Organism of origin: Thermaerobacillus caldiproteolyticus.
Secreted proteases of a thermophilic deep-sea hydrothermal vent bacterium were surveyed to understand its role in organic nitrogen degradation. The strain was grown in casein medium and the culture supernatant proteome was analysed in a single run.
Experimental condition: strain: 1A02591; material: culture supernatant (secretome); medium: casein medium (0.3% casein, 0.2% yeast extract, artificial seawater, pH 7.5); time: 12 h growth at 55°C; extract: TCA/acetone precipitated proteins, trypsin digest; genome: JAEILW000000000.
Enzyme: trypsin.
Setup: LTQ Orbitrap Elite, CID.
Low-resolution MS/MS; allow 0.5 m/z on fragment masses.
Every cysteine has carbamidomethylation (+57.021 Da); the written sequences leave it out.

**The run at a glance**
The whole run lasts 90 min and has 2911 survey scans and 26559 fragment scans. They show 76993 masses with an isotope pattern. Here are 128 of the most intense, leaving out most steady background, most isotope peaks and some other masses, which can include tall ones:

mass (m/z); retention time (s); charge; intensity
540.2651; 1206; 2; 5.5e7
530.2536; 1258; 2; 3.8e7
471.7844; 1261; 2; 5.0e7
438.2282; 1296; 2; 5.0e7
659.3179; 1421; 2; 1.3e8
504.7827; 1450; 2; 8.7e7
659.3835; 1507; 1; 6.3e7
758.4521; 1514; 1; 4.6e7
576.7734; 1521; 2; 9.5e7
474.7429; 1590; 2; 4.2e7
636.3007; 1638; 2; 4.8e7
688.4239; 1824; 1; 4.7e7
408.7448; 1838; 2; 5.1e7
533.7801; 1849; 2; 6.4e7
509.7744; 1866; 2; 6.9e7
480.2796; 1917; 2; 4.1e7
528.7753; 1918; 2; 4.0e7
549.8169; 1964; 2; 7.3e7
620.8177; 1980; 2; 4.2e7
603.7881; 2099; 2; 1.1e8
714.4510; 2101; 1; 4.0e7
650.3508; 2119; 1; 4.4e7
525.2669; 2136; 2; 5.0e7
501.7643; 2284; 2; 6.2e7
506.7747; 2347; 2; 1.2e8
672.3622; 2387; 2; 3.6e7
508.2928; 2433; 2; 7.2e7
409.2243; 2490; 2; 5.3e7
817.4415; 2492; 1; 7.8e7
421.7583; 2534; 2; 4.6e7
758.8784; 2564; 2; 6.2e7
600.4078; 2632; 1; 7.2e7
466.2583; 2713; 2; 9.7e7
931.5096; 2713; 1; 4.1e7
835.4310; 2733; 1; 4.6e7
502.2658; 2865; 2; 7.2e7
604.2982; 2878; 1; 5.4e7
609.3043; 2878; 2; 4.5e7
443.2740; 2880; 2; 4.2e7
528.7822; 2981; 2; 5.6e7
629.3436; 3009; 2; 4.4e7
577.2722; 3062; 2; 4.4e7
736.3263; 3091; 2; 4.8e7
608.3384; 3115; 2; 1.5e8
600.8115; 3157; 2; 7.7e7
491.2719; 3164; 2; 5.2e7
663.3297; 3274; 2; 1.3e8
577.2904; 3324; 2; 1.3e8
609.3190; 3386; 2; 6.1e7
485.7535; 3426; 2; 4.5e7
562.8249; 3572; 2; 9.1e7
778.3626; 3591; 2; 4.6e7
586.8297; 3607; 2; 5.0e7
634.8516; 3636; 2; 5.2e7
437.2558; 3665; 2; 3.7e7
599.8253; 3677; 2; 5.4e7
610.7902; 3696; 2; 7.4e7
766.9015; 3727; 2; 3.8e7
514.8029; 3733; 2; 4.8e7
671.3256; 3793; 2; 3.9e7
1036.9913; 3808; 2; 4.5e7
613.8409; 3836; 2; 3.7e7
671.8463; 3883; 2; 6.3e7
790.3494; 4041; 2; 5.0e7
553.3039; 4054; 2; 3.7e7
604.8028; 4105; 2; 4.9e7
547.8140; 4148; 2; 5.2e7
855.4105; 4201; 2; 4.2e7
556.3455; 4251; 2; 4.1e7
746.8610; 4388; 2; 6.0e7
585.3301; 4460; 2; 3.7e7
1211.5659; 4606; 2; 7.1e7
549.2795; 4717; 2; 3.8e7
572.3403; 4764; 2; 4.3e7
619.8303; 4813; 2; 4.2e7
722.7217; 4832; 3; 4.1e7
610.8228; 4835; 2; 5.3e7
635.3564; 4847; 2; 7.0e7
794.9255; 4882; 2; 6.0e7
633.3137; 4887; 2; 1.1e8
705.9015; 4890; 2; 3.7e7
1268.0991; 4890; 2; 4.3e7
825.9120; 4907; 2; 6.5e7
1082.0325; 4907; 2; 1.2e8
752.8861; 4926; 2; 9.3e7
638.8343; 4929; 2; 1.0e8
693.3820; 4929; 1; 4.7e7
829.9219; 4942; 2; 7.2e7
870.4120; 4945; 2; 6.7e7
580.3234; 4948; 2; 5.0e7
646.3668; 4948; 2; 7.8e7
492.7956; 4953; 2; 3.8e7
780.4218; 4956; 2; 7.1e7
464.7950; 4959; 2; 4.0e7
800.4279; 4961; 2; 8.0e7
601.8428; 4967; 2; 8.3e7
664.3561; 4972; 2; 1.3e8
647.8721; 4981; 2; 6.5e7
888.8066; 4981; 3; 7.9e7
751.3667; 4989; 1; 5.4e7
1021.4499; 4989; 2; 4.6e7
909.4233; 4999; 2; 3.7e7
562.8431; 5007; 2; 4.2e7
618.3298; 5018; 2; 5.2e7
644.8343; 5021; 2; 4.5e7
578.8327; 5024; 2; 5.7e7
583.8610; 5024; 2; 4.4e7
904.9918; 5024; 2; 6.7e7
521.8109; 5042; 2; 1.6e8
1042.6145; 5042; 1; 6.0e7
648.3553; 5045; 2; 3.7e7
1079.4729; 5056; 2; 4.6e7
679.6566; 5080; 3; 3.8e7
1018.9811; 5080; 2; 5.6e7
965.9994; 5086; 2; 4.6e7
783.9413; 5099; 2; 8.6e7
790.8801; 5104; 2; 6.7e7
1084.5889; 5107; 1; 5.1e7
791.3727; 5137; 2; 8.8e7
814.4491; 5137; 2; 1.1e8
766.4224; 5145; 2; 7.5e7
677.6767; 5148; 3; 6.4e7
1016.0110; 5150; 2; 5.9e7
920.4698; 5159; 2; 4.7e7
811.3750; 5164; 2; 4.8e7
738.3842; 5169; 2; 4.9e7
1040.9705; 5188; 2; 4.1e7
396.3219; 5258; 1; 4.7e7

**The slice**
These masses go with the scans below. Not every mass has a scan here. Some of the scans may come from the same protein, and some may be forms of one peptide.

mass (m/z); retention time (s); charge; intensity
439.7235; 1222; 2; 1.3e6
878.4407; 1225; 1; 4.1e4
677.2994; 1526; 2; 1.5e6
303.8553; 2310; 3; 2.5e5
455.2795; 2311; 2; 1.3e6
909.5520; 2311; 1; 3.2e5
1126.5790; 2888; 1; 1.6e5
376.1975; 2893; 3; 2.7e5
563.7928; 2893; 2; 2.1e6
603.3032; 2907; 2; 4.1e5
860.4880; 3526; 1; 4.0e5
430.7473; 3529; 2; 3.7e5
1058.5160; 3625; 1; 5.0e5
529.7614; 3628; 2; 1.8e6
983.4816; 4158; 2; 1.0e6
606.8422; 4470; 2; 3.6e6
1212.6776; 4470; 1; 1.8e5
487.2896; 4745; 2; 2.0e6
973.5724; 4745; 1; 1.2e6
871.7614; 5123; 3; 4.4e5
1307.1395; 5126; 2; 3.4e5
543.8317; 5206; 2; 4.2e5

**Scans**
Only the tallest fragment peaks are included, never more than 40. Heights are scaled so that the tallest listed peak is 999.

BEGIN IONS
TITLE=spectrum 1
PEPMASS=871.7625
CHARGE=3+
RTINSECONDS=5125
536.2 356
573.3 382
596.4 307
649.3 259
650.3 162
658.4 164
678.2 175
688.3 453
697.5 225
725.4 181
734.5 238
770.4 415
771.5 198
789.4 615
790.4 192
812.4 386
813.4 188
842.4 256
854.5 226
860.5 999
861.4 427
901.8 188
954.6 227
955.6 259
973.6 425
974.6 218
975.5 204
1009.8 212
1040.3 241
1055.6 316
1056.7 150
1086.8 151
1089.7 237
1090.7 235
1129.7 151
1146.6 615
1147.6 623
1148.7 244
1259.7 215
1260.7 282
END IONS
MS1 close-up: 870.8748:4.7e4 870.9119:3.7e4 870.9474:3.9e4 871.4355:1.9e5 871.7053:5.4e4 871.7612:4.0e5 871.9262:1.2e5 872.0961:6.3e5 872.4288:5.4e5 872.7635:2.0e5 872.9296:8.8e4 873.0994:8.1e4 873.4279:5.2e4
Peak assignments: 536.2 = y4 | 649.3 = y5 +L | 812.4 = y6 +Y | 1089.7 = y8 +NY | 1146.6 = y9 +G | 1259.7 = y10 +L | 596.4 = b6 | 697.5 = b7 +T | 678.2 = b13^2 | 734.5 = b14^2 +L | 725.4 = b14-H2O^2 | 1009.8 = y17^2 or b10 | 813.4 = y6 isotope
Proposed peptide: DGKPVVTPSQDMVLGNYYLTMER 90%
From: DNA-directed RNA polymerase subunit beta' (rpoC, A0A7V9Z9X7, Thermaerobacillus caldiproteolyticus)

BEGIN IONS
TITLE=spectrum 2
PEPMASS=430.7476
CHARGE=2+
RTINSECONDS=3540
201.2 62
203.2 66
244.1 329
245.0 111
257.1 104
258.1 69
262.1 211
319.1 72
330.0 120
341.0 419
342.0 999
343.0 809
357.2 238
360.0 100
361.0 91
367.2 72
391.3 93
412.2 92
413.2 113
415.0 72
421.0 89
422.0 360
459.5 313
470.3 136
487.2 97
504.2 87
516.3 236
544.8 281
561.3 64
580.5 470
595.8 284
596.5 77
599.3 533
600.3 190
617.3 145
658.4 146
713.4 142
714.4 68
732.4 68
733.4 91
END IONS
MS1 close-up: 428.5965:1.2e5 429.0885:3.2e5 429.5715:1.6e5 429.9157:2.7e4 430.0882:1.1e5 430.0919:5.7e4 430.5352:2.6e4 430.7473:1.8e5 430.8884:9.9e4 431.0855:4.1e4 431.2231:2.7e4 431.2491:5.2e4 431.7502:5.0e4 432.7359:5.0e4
Peak assignments: 244.1 = y2 +PK | 357.2 = y3 +L | 470.3 = y4 +I | 599.3 = y5 +E | 713.4 = y6 +N | 262.1 = b2 +FN | 391.3 = b3 +E | 504.2 = b4 +I | 617.3 = b5 +L | 487.2 = b4-NH3 | 422.0 = p-H2O^2
Proposed peptide: FNEILPK 99%
From: DNA-directed RNA polymerase subunit beta' (rpoC, A0A7V9Z9X7, Thermaerobacillus caldiproteolyticus)

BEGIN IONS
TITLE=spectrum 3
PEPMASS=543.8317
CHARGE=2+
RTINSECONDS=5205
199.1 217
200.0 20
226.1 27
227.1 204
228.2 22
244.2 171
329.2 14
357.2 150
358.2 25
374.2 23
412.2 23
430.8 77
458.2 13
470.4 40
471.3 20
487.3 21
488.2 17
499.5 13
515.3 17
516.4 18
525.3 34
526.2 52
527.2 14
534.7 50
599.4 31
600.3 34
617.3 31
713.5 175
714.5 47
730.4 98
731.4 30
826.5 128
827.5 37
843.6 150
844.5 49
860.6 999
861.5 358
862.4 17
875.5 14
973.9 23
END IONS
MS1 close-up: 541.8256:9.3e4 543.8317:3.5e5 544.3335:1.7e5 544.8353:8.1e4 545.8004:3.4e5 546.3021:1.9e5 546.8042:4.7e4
Relative to scan 2, the neutral mass is about 226.17 Da heavier. Shared peaks include that scan's y2, y4 and y6. Shifted by that mass: that scan's b3 to 617.3 (b5 here), b4 to 730.4 (b6 here), b5 to 843.6 (b7 here).
Peak assignments: 244.2 = y2 +PK | 470.4 = y4 +IL | 713.5 = y6 +NE | 860.6 = y7 +F | 430.8 = y7^2 | 487.3 = y8^2 +I | 374.2 = b3 +LIF | 617.3 = b5 +NE | 730.4 = b6 +I | 843.6 = b7 +L | 226.1 = y2-H2O | 600.3 = b5-NH3 | 826.5 = b7-NH3 | 199.1 = a2 | 227.1 = b2 or y2-NH3 | 357.2 = y3 or y6^2 | 714.5 = y6 isotope | 731.4 = b6 isotope | 827.5 = b7-NH3 isotope | 844.5 = b7 isotope | 861.5 = y7 isotope
Proposed peptide: LIFNEILPK 99%
From: DNA-directed RNA polymerase subunit beta' (rpoC, A0A7V9Z9X7, Thermaerobacillus caldiproteolyticus)

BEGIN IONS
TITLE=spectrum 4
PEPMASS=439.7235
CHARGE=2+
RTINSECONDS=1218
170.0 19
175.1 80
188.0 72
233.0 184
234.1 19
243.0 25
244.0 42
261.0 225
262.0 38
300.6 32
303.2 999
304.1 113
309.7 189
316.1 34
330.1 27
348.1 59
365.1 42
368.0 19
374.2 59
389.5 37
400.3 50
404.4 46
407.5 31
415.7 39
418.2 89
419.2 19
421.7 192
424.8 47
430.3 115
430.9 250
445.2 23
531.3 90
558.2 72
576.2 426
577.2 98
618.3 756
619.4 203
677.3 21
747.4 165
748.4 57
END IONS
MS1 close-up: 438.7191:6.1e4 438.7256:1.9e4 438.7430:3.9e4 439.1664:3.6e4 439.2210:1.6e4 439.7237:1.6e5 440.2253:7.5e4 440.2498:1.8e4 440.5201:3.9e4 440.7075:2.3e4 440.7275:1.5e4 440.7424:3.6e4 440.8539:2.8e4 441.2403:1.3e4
Peak assignments: 175.1 = y1 +R | 303.2 = y2 +K | 418.2 = y3 +D | 531.3 = y4 +L | 618.3 = y5 +S | 309.7 = y5^2 | 747.4 = y6 +E | 374.2 = y6^2 | 261.0 = b2 +ME | 348.1 = b3 +S | 576.2 = b5 +LD | 400.3 = y3-H2O | 243.0 = b2-H2O | 244.0 = b2-NH3 | 330.1 = b3-H2O | 558.2 = b5-H2O | 233.0 = a2 | 430.9 = p-H2O^2 | 419.2 = y3 isotope | 577.2 = b5 isotope | 619.4 = y5 isotope | 748.4 = y6 isotope
Proposed peptide: MESLDKR 99%
From: DNA-directed RNA polymerase subunit beta' (rpoC, A0A7V9Z9X7, Thermaerobacillus caldiproteolyticus)

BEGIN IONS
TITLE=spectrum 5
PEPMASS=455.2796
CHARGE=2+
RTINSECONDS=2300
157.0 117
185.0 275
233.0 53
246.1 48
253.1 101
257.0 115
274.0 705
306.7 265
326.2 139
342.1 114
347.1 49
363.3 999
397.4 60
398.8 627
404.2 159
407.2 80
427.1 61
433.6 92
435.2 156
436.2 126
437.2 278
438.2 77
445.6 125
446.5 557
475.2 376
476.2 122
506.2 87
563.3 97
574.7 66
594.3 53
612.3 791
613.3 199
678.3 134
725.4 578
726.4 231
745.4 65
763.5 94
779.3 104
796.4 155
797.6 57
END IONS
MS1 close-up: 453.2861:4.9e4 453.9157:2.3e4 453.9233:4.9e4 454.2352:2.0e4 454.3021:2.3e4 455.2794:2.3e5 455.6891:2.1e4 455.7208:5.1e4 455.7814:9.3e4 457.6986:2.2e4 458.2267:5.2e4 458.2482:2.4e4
Peak assignments: 347.1 = y3 +SLK | 404.2 = y4 +G | 475.2 = y5 +A | 612.3 = y6 +H | 306.7 = y6^2 | 725.4 = y7 +I | 363.3 = y7^2 | 796.4 = y8 +A | 398.8 = y8^2 | 185.0 = b2 +IA | 435.2 = b4 +IH | 506.2 = b5 +A | 563.3 = b6 +G | 763.5 = b8 +SL | 594.3 = y6-H2O | 745.4 = b8-H2O | 157.0 = a2 | 407.2 = a4 | 446.5 = p-H2O^2 | 476.2 = y5 isotope | 613.3 = y6 isotope | 726.4 = y7 isotope
Proposed peptide: IAIHAGSLK 99%
From: DNA-directed RNA polymerase subunit beta' (rpoC, A0A7V9Z9X7, Thermaerobacillus caldiproteolyticus)

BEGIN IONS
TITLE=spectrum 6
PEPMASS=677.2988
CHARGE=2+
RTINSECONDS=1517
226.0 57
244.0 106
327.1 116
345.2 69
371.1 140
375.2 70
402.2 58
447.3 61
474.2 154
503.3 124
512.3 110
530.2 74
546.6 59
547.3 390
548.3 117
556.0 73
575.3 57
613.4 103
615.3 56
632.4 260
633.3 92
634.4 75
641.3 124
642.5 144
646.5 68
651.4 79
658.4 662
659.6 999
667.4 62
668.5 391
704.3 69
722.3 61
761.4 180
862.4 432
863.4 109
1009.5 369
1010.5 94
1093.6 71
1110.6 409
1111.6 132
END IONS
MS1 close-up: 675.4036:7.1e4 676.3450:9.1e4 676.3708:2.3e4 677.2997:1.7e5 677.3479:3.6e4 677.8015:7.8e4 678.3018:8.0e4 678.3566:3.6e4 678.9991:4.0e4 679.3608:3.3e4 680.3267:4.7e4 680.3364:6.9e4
Peak assignments: 375.2 = y3 +NNK | 503.3 = y4 +Q | 632.4 = y5 +E | 761.4 = y6 +E | 862.4 = y7 +T | 1009.5 = y8 +F | 1110.6 = y9 +T | 556.0 = y9^2 | 244.0 = b2 +NE | 345.2 = b3 +T | 722.3 = b6 +FTE | 615.3 = y5-NH3 | 226.0 = b2-H2O | 327.1 = b3-H2O | 474.2 = b4-H2O | 575.3 = b5-H2O | 704.3 = b6-H2O | 668.5 = p-H2O^2 | 633.3 = y5 isotope | 863.4 = y7 isotope | 1010.5 = y8 isotope | 1111.6 = y9 isotope
Proposed peptide: NETFTEEQNNK 99%
From: DNA-directed RNA polymerase subunit beta' (rpoC, A0A7V9Z9X7, Thermaerobacillus caldiproteolyticus)

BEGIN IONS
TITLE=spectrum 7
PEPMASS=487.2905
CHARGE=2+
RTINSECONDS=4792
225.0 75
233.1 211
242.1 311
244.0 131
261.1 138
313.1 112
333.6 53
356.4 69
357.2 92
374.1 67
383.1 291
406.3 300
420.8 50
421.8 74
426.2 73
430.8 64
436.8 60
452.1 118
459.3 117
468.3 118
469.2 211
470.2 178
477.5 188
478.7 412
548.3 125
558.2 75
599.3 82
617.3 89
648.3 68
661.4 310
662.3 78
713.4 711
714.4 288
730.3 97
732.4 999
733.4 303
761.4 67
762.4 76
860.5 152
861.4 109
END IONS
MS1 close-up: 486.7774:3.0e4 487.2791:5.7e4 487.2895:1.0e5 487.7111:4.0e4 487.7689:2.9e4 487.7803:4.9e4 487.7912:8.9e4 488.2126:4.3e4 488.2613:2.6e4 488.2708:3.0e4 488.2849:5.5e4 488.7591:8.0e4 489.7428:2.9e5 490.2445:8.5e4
Against scan 3, this peptide measures about 113.08 Da lighter. The peaks in common include scan 3's y2, y6, y7 and y7^2. Moved by the same mass: that scan's b3 to 261.1 (b2 here), b6 to 617.3 (b5 here), b7 to 730.3 (b6 here), y4 to 357.2 (y3 here).
Peak assignments: 244.0 = y2 +PK | 357.2 = y3 +L | 599.3 = y5 +EI | 713.4 = y6 +N | 860.5 = y7 +F | 430.8 = y7^2 | 261.1 = b2 +IF | 617.3 = b5 +NEI | 730.3 = b6 +L | 421.8 = y7-H2O^2 | 233.1 = a2 | 478.7 = p-H2O^2 | 714.4 = y6 isotope
Proposed peptide: IFNEILPK 99%
From: DNA-directed RNA polymerase subunit beta' (rpoC, A0A7V9Z9X7, Thermaerobacillus caldiproteolyticus)

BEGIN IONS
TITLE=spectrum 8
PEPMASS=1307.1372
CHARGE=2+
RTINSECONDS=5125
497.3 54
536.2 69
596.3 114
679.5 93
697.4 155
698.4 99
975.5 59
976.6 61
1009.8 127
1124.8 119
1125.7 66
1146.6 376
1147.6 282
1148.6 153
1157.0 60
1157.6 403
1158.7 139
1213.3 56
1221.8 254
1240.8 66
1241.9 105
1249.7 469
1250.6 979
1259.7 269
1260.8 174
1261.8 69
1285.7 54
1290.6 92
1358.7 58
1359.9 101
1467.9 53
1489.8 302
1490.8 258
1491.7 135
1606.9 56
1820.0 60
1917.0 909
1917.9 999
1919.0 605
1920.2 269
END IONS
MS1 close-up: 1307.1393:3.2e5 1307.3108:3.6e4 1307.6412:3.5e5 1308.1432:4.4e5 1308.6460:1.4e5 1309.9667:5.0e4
The same neutral mass as scan 1, at another charge and at about the same time. The peaks in common include scan 1's b6, b7, y4, y9 and y10.
Peak assignments: 536.2 = y4 | 975.5 = y7 +YYL | 1146.6 = y9 +GN | 1259.7 = y10 +L | 1358.7 = y11 +V | 1489.8 = y12 +M | 1820.0 = y15 +SQD | 1917.0 = y16 +P | 1157.0 = y20^2 | 1249.7 = y22^2 +GK | 497.3 = b5 | 596.3 = b6 +V | 697.4 = b7 +T | 1124.8 = b11 | 1467.9 = b14 +MVL | 1240.8 = y22-H2O^2 | 679.5 = b7-H2O | 1009.8 = b10 or y17^2 | 1125.7 = b11 isotope | 1147.6 = y9 isotope | 1260.8 = y10 isotope | 1490.8 = y12 isotope | 1917.9 = y16 isotope
Proposed peptide: DGKPVVTPSQDMVLGNYYLTMER 99%
From: DNA-directed RNA polymerase subunit beta' (rpoC, A0A7V9Z9X7, Thermaerobacillus caldiproteolyticus)

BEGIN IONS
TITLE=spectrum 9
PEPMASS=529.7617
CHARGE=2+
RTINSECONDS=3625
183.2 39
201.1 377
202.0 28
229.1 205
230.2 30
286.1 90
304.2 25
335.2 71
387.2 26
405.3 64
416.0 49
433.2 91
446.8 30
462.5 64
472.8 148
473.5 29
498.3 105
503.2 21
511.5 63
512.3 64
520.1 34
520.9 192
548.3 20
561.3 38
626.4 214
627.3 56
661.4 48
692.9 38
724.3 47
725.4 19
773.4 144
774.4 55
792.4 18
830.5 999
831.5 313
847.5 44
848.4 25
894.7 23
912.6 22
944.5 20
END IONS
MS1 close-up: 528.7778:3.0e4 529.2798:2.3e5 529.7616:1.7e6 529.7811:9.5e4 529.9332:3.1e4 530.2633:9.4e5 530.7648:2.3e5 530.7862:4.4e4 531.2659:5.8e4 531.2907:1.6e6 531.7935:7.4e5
Peak assignments: 335.2 = y3 +STK | 498.3 = y4 +Y | 626.4 = y5 +Q | 773.4 = y6 +F | 387.2 = y6^2 | 830.5 = y7 +G | 416.0 = y7^2 | 229.1 = b2 +DL | 286.1 = b3 +G | 433.2 = b4 +F | 561.3 = b5 +Q | 724.3 = b6 +Y | 912.6 = b8 +ST | 201.1 = a2 | 405.3 = a4 | 520.9 = p-H2O^2 | 627.3 = y5 isotope | 725.4 = b6 isotope | 774.4 = y6 isotope | 831.5 = y7 isotope
Proposed peptide: DLGFQYSTK 99%
From: DNA-directed RNA polymerase subunit beta' (rpoC, A0A7V9Z9X7, Thermaerobacillus caldiproteolyticus)

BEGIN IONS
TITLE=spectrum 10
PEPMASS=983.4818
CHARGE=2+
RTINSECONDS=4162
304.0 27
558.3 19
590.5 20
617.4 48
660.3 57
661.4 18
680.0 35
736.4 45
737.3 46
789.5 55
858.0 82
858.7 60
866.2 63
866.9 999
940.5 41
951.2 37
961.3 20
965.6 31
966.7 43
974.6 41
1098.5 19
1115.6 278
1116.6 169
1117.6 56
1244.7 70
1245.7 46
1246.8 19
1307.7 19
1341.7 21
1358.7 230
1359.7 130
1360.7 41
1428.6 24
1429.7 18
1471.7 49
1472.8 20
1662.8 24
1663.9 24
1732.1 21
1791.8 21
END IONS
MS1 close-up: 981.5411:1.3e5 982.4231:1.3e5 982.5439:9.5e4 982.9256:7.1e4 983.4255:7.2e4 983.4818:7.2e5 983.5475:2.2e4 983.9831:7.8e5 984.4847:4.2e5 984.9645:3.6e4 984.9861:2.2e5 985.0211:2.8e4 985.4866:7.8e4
Peak assignments: 660.3 = y5 | 789.5 = y6 +E | 1115.6 = y9 +PTK | 1244.7 = y10 +E | 1358.7 = y11 +N | 680.0 = y11^2 | 1471.7 = y12 +I | 736.4 = y12^2 | 1732.1 = y14 +PY | 866.9 = y14^2 | 1662.8 = b14 | 1791.8 = b15 +E | 1341.7 = y11-NH3 | 974.6 = p-H2O^2 | 661.4 = y5 isotope | 1116.6 = y9 isotope | 1245.7 = y10 isotope | 1359.7 = y11 isotope | 1472.8 = y12 isotope | 1663.9 = b14 isotope
Proposed peptide: SFPYINEPTKENLEER 99%
From: DNA-directed RNA polymerase subunit beta' (rpoC, A0A7V9Z9X7, Thermaerobacillus caldiproteolyticus)

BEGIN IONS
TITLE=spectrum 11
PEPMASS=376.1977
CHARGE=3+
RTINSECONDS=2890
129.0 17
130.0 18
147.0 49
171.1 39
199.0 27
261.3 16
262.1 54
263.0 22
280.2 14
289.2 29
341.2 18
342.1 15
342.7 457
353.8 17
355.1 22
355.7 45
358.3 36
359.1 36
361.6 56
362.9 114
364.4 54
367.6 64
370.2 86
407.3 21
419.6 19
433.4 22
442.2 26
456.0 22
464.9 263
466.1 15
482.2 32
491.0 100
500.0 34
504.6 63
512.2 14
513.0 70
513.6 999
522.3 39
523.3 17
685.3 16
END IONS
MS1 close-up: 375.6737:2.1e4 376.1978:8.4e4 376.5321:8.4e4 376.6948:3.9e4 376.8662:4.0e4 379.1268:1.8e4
Peak assignments: 147.0 = y1 +K | 262.1 = y2 +D | 522.3 = y4 +FL | 685.3 = y5 +Y | 407.3 = y6^2 +K | 464.9 = y7^2 +D | 513.6 = y8^2 +P | 342.7 = y8^3 | 199.0 = b2 +TP | 442.2 = b4 +DK | 433.4 = b7^2 +YFL | 491.0 = b8^2 +D | 367.6 = b6-H2O^2 | 171.1 = a2 | 370.2 = p-H2O^3 | 523.3 = y4 isotope
Proposed peptide: TPDKYFLDK 99%
From: DNA-directed RNA polymerase subunit beta' (rpoC, A0A7V9Z9X7, Thermaerobacillus caldiproteolyticus)

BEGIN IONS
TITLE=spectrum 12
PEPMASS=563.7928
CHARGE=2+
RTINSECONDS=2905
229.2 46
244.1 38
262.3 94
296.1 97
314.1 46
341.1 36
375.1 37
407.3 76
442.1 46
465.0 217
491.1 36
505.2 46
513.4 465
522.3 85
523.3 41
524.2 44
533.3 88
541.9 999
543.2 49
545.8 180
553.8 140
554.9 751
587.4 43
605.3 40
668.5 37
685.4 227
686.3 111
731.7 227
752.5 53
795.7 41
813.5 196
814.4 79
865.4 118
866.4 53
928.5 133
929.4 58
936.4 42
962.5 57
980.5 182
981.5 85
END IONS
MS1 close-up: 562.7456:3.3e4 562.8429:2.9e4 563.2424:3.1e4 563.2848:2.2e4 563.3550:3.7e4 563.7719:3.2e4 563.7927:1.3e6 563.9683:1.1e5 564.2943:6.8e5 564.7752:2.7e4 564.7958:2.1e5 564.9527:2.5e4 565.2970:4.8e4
Same neutral mass as scan 11, in a different charge state and at about the same time. Shared peaks include scan 11's b4, y2, y4, y5, y6^2, y7^2 and y8^2.
Peak assignments: 262.3 = y2 +DK | 375.1 = y3 +L | 522.3 = y4 +F | 685.4 = y5 +Y | 813.5 = y6 +K | 407.3 = y6^2 | 928.5 = y7 +D | 465.0 = y7^2 | 513.4 = y8^2 +P | 314.1 = b3 +TPD | 442.1 = b4 +K | 605.3 = b5 +Y | 752.5 = b6 +F | 865.4 = b7 +L | 980.5 = b8 +D | 244.1 = y2-H2O | 505.2 = y4-NH3 | 296.1 = b3-H2O | 587.4 = b5-H2O | 962.5 = b8-H2O | 554.9 = p-H2O^2 | 686.3 = y5 isotope | 814.4 = y6 isotope | 866.4 = b7 isotope | 929.4 = y7 isotope | 981.5 = b8 isotope
Proposed peptide: TPDKYFLDK 99%
From: DNA-directed RNA polymerase subunit beta' (rpoC, A0A7V9Z9X7, Thermaerobacillus caldiproteolyticus)

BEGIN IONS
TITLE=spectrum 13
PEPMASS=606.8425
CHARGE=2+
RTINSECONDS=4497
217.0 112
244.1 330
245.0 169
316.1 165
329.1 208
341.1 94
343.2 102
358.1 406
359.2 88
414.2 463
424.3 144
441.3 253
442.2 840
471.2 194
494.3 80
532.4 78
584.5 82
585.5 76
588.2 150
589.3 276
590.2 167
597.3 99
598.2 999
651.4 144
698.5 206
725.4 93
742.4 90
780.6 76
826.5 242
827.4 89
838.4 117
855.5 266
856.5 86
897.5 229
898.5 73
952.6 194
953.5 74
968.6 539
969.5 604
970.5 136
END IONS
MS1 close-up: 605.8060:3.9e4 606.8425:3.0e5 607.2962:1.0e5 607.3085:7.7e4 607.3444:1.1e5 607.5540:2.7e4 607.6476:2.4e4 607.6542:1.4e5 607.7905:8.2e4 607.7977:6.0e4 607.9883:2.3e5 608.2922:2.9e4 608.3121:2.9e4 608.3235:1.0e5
Peak assignments: 244.1 = y2 +PK | 358.1 = y3 +N | 471.2 = y4 +L | 584.5 = y5 +I | 698.5 = y6 +N | 826.5 = y7 +Q | 414.2 = y7^2 | 897.5 = y8 +A | 968.6 = y9 +A | 316.1 = b3 +MLA | 742.4 = b7 | 855.5 = b8 +L | 969.5 = b9 +N | 341.1 = y3-NH3 | 725.4 = b7-NH3 | 838.4 = b8-NH3 | 217.0 = a2 | 359.2 = y3 isotope | 827.4 = y7 isotope | 856.5 = b8 isotope | 898.5 = y8 isotope | 970.5 = b9 isotope
Proposed peptide: MLAAQNILNPK 99%
From: DNA-directed RNA polymerase subunit beta' (rpoC, A0A7V9Z9X7, Thermaerobacillus caldiproteolyticus)

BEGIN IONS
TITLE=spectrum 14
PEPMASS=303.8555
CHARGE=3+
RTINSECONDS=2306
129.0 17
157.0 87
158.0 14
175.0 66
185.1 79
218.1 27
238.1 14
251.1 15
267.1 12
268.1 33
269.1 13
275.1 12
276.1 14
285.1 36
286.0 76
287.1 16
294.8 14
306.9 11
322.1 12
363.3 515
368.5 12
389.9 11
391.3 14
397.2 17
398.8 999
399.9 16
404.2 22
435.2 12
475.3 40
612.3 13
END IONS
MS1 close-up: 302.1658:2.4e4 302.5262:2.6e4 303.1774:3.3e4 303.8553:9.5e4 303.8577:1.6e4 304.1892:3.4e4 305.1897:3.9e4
The same neutral mass as scan 5, at another charge and at about the same time. The peaks in common include that scan's b2, y4, y5, y7^2 and y8^2.
Peak assignments: 404.2 = y4 | 475.3 = y5 +A | 363.3 = y7^2 +IH | 398.8 = y8^2 +A | 185.1 = b2 +IA | 218.1 = b4^2 +IH | 157.0 = a2
Proposed peptide: IAIHAGSLK 99%
From: DNA-directed RNA polymerase subunit beta' (rpoC, A0A7V9Z9X7, Thermaerobacillus caldiproteolyticus)

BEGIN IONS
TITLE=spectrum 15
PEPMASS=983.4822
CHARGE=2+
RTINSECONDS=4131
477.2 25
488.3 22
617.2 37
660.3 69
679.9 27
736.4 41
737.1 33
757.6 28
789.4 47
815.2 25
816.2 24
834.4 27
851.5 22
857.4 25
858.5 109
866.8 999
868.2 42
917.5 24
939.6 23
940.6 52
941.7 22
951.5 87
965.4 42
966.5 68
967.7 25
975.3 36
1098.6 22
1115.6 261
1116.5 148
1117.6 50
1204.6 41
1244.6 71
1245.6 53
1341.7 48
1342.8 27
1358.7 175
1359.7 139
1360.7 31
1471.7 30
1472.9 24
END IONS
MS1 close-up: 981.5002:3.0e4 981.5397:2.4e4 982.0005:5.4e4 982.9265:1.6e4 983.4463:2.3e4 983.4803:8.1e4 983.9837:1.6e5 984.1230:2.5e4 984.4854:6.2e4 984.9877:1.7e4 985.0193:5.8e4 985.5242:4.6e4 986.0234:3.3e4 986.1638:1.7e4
Same precursor as scan 10. The peaks in common include that scan's y6, y9, y10, y11, y11^2, y12, y12^2 and y14^2.
Peak assignments: 660.3 = y5 | 789.4 = y6 +E | 917.5 = y7 +K | 1115.6 = y9 +PT | 1244.6 = y10 +E | 1358.7 = y11 +N | 679.9 = y11^2 | 1471.7 = y12 +I | 736.4 = y12^2 | 866.8 = y14^2 +PY | 851.5 = b7 | 1098.6 = y9-NH3 | 1341.7 = y11-NH3 | 857.4 = y14-H2O^2 | 477.2 = b4-H2O | 834.4 = b7-NH3 | 1116.5 = y9 isotope | 1245.6 = y10 isotope | 1342.8 = y11-NH3 isotope | 1359.7 = y11 isotope
Proposed peptide: SFPYINEPTKENLEER 99%
From: DNA-directed RNA polymerase subunit beta' (rpoC, A0A7V9Z9X7, Thermaerobacillus caldiproteolyticus)

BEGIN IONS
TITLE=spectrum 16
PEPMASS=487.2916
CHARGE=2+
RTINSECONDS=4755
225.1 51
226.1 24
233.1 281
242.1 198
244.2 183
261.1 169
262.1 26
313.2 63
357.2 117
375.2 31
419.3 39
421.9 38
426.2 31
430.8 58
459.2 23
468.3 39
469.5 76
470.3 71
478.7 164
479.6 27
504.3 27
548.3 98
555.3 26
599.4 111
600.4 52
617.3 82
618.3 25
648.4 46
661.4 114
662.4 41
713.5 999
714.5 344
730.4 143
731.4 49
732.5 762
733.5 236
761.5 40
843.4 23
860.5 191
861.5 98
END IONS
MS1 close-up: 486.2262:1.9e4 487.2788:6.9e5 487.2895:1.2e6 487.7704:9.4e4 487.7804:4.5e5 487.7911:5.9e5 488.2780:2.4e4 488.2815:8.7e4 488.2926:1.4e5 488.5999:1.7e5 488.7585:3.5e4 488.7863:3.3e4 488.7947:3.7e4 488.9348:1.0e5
Same precursor as scan 7. The peaks in common include scan 7's b5, b6, y2, y3, y5, y6, y7 and y7^2.
Peak assignments: 244.2 = y2 +PK | 357.2 = y3 +L | 599.4 = y5 +EI | 713.5 = y6 +N | 860.5 = y7 +F | 430.8 = y7^2 | 261.1 = b2 +IF | 375.2 = b3 +N | 504.3 = b4 +E | 617.3 = b5 +I | 730.4 = b6 +L | 843.4 = y7-NH3 | 233.1 = a2 | 618.3 = b5 isotope | 714.5 = y6 isotope | 731.4 = b6 isotope | 861.5 = y7 isotope
Proposed peptide: IFNEILPK 99%
From: DNA-directed RNA polymerase subunit beta' (rpoC, A0A7V9Z9X7, Thermaerobacillus caldiproteolyticus)

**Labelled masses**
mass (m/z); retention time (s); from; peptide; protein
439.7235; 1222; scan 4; MESLDKR; rpoC
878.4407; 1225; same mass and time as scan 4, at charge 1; MESLDKR; rpoC
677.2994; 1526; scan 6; NETFTEEQNNK; rpoC
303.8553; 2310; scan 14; IAIHAGSLK; rpoC
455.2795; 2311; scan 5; IAIHAGSLK; rpoC
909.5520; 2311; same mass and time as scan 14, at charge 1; IAIHAGSLK; rpoC
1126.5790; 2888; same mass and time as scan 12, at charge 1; TPDKYFLDK; rpoC
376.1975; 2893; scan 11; TPDKYFLDK; rpoC
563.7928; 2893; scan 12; TPDKYFLDK; rpoC
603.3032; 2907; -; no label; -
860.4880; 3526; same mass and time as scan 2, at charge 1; FNEILPK; rpoC
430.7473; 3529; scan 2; FNEILPK; rpoC
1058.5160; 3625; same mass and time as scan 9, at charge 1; DLGFQYSTK; rpoC
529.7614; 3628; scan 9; DLGFQYSTK; rpoC
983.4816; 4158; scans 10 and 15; SFPYINEPTKENLEER; rpoC
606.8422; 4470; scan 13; MLAAQNILNPK; rpoC
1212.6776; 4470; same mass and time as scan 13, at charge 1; MLAAQNILNPK; rpoC
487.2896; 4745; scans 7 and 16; IFNEILPK; rpoC
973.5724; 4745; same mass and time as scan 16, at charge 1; IFNEILPK; rpoC
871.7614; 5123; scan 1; DGKPVVTPSQDMVLGNYYLTMER; rpoC
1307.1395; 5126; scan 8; DGKPVVTPSQDMVLGNYYLTMER; rpoC
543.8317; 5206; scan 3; LIFNEILPK; rpoC

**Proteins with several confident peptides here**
- Scans 1, 2, 3, 4, 5, 6, 7, 8, 9, 10, 11, 12, 13, 14, 15 and 16: 11 peptides of DNA-directed RNA polymerase subunit beta' (rpoC, A0A7V9Z9X7, Thermaerobacillus caldiproteolyticus). These scans cover residues 473-506, 537-556, 565-598, 645-653 and 717-723 of its 1200 residues.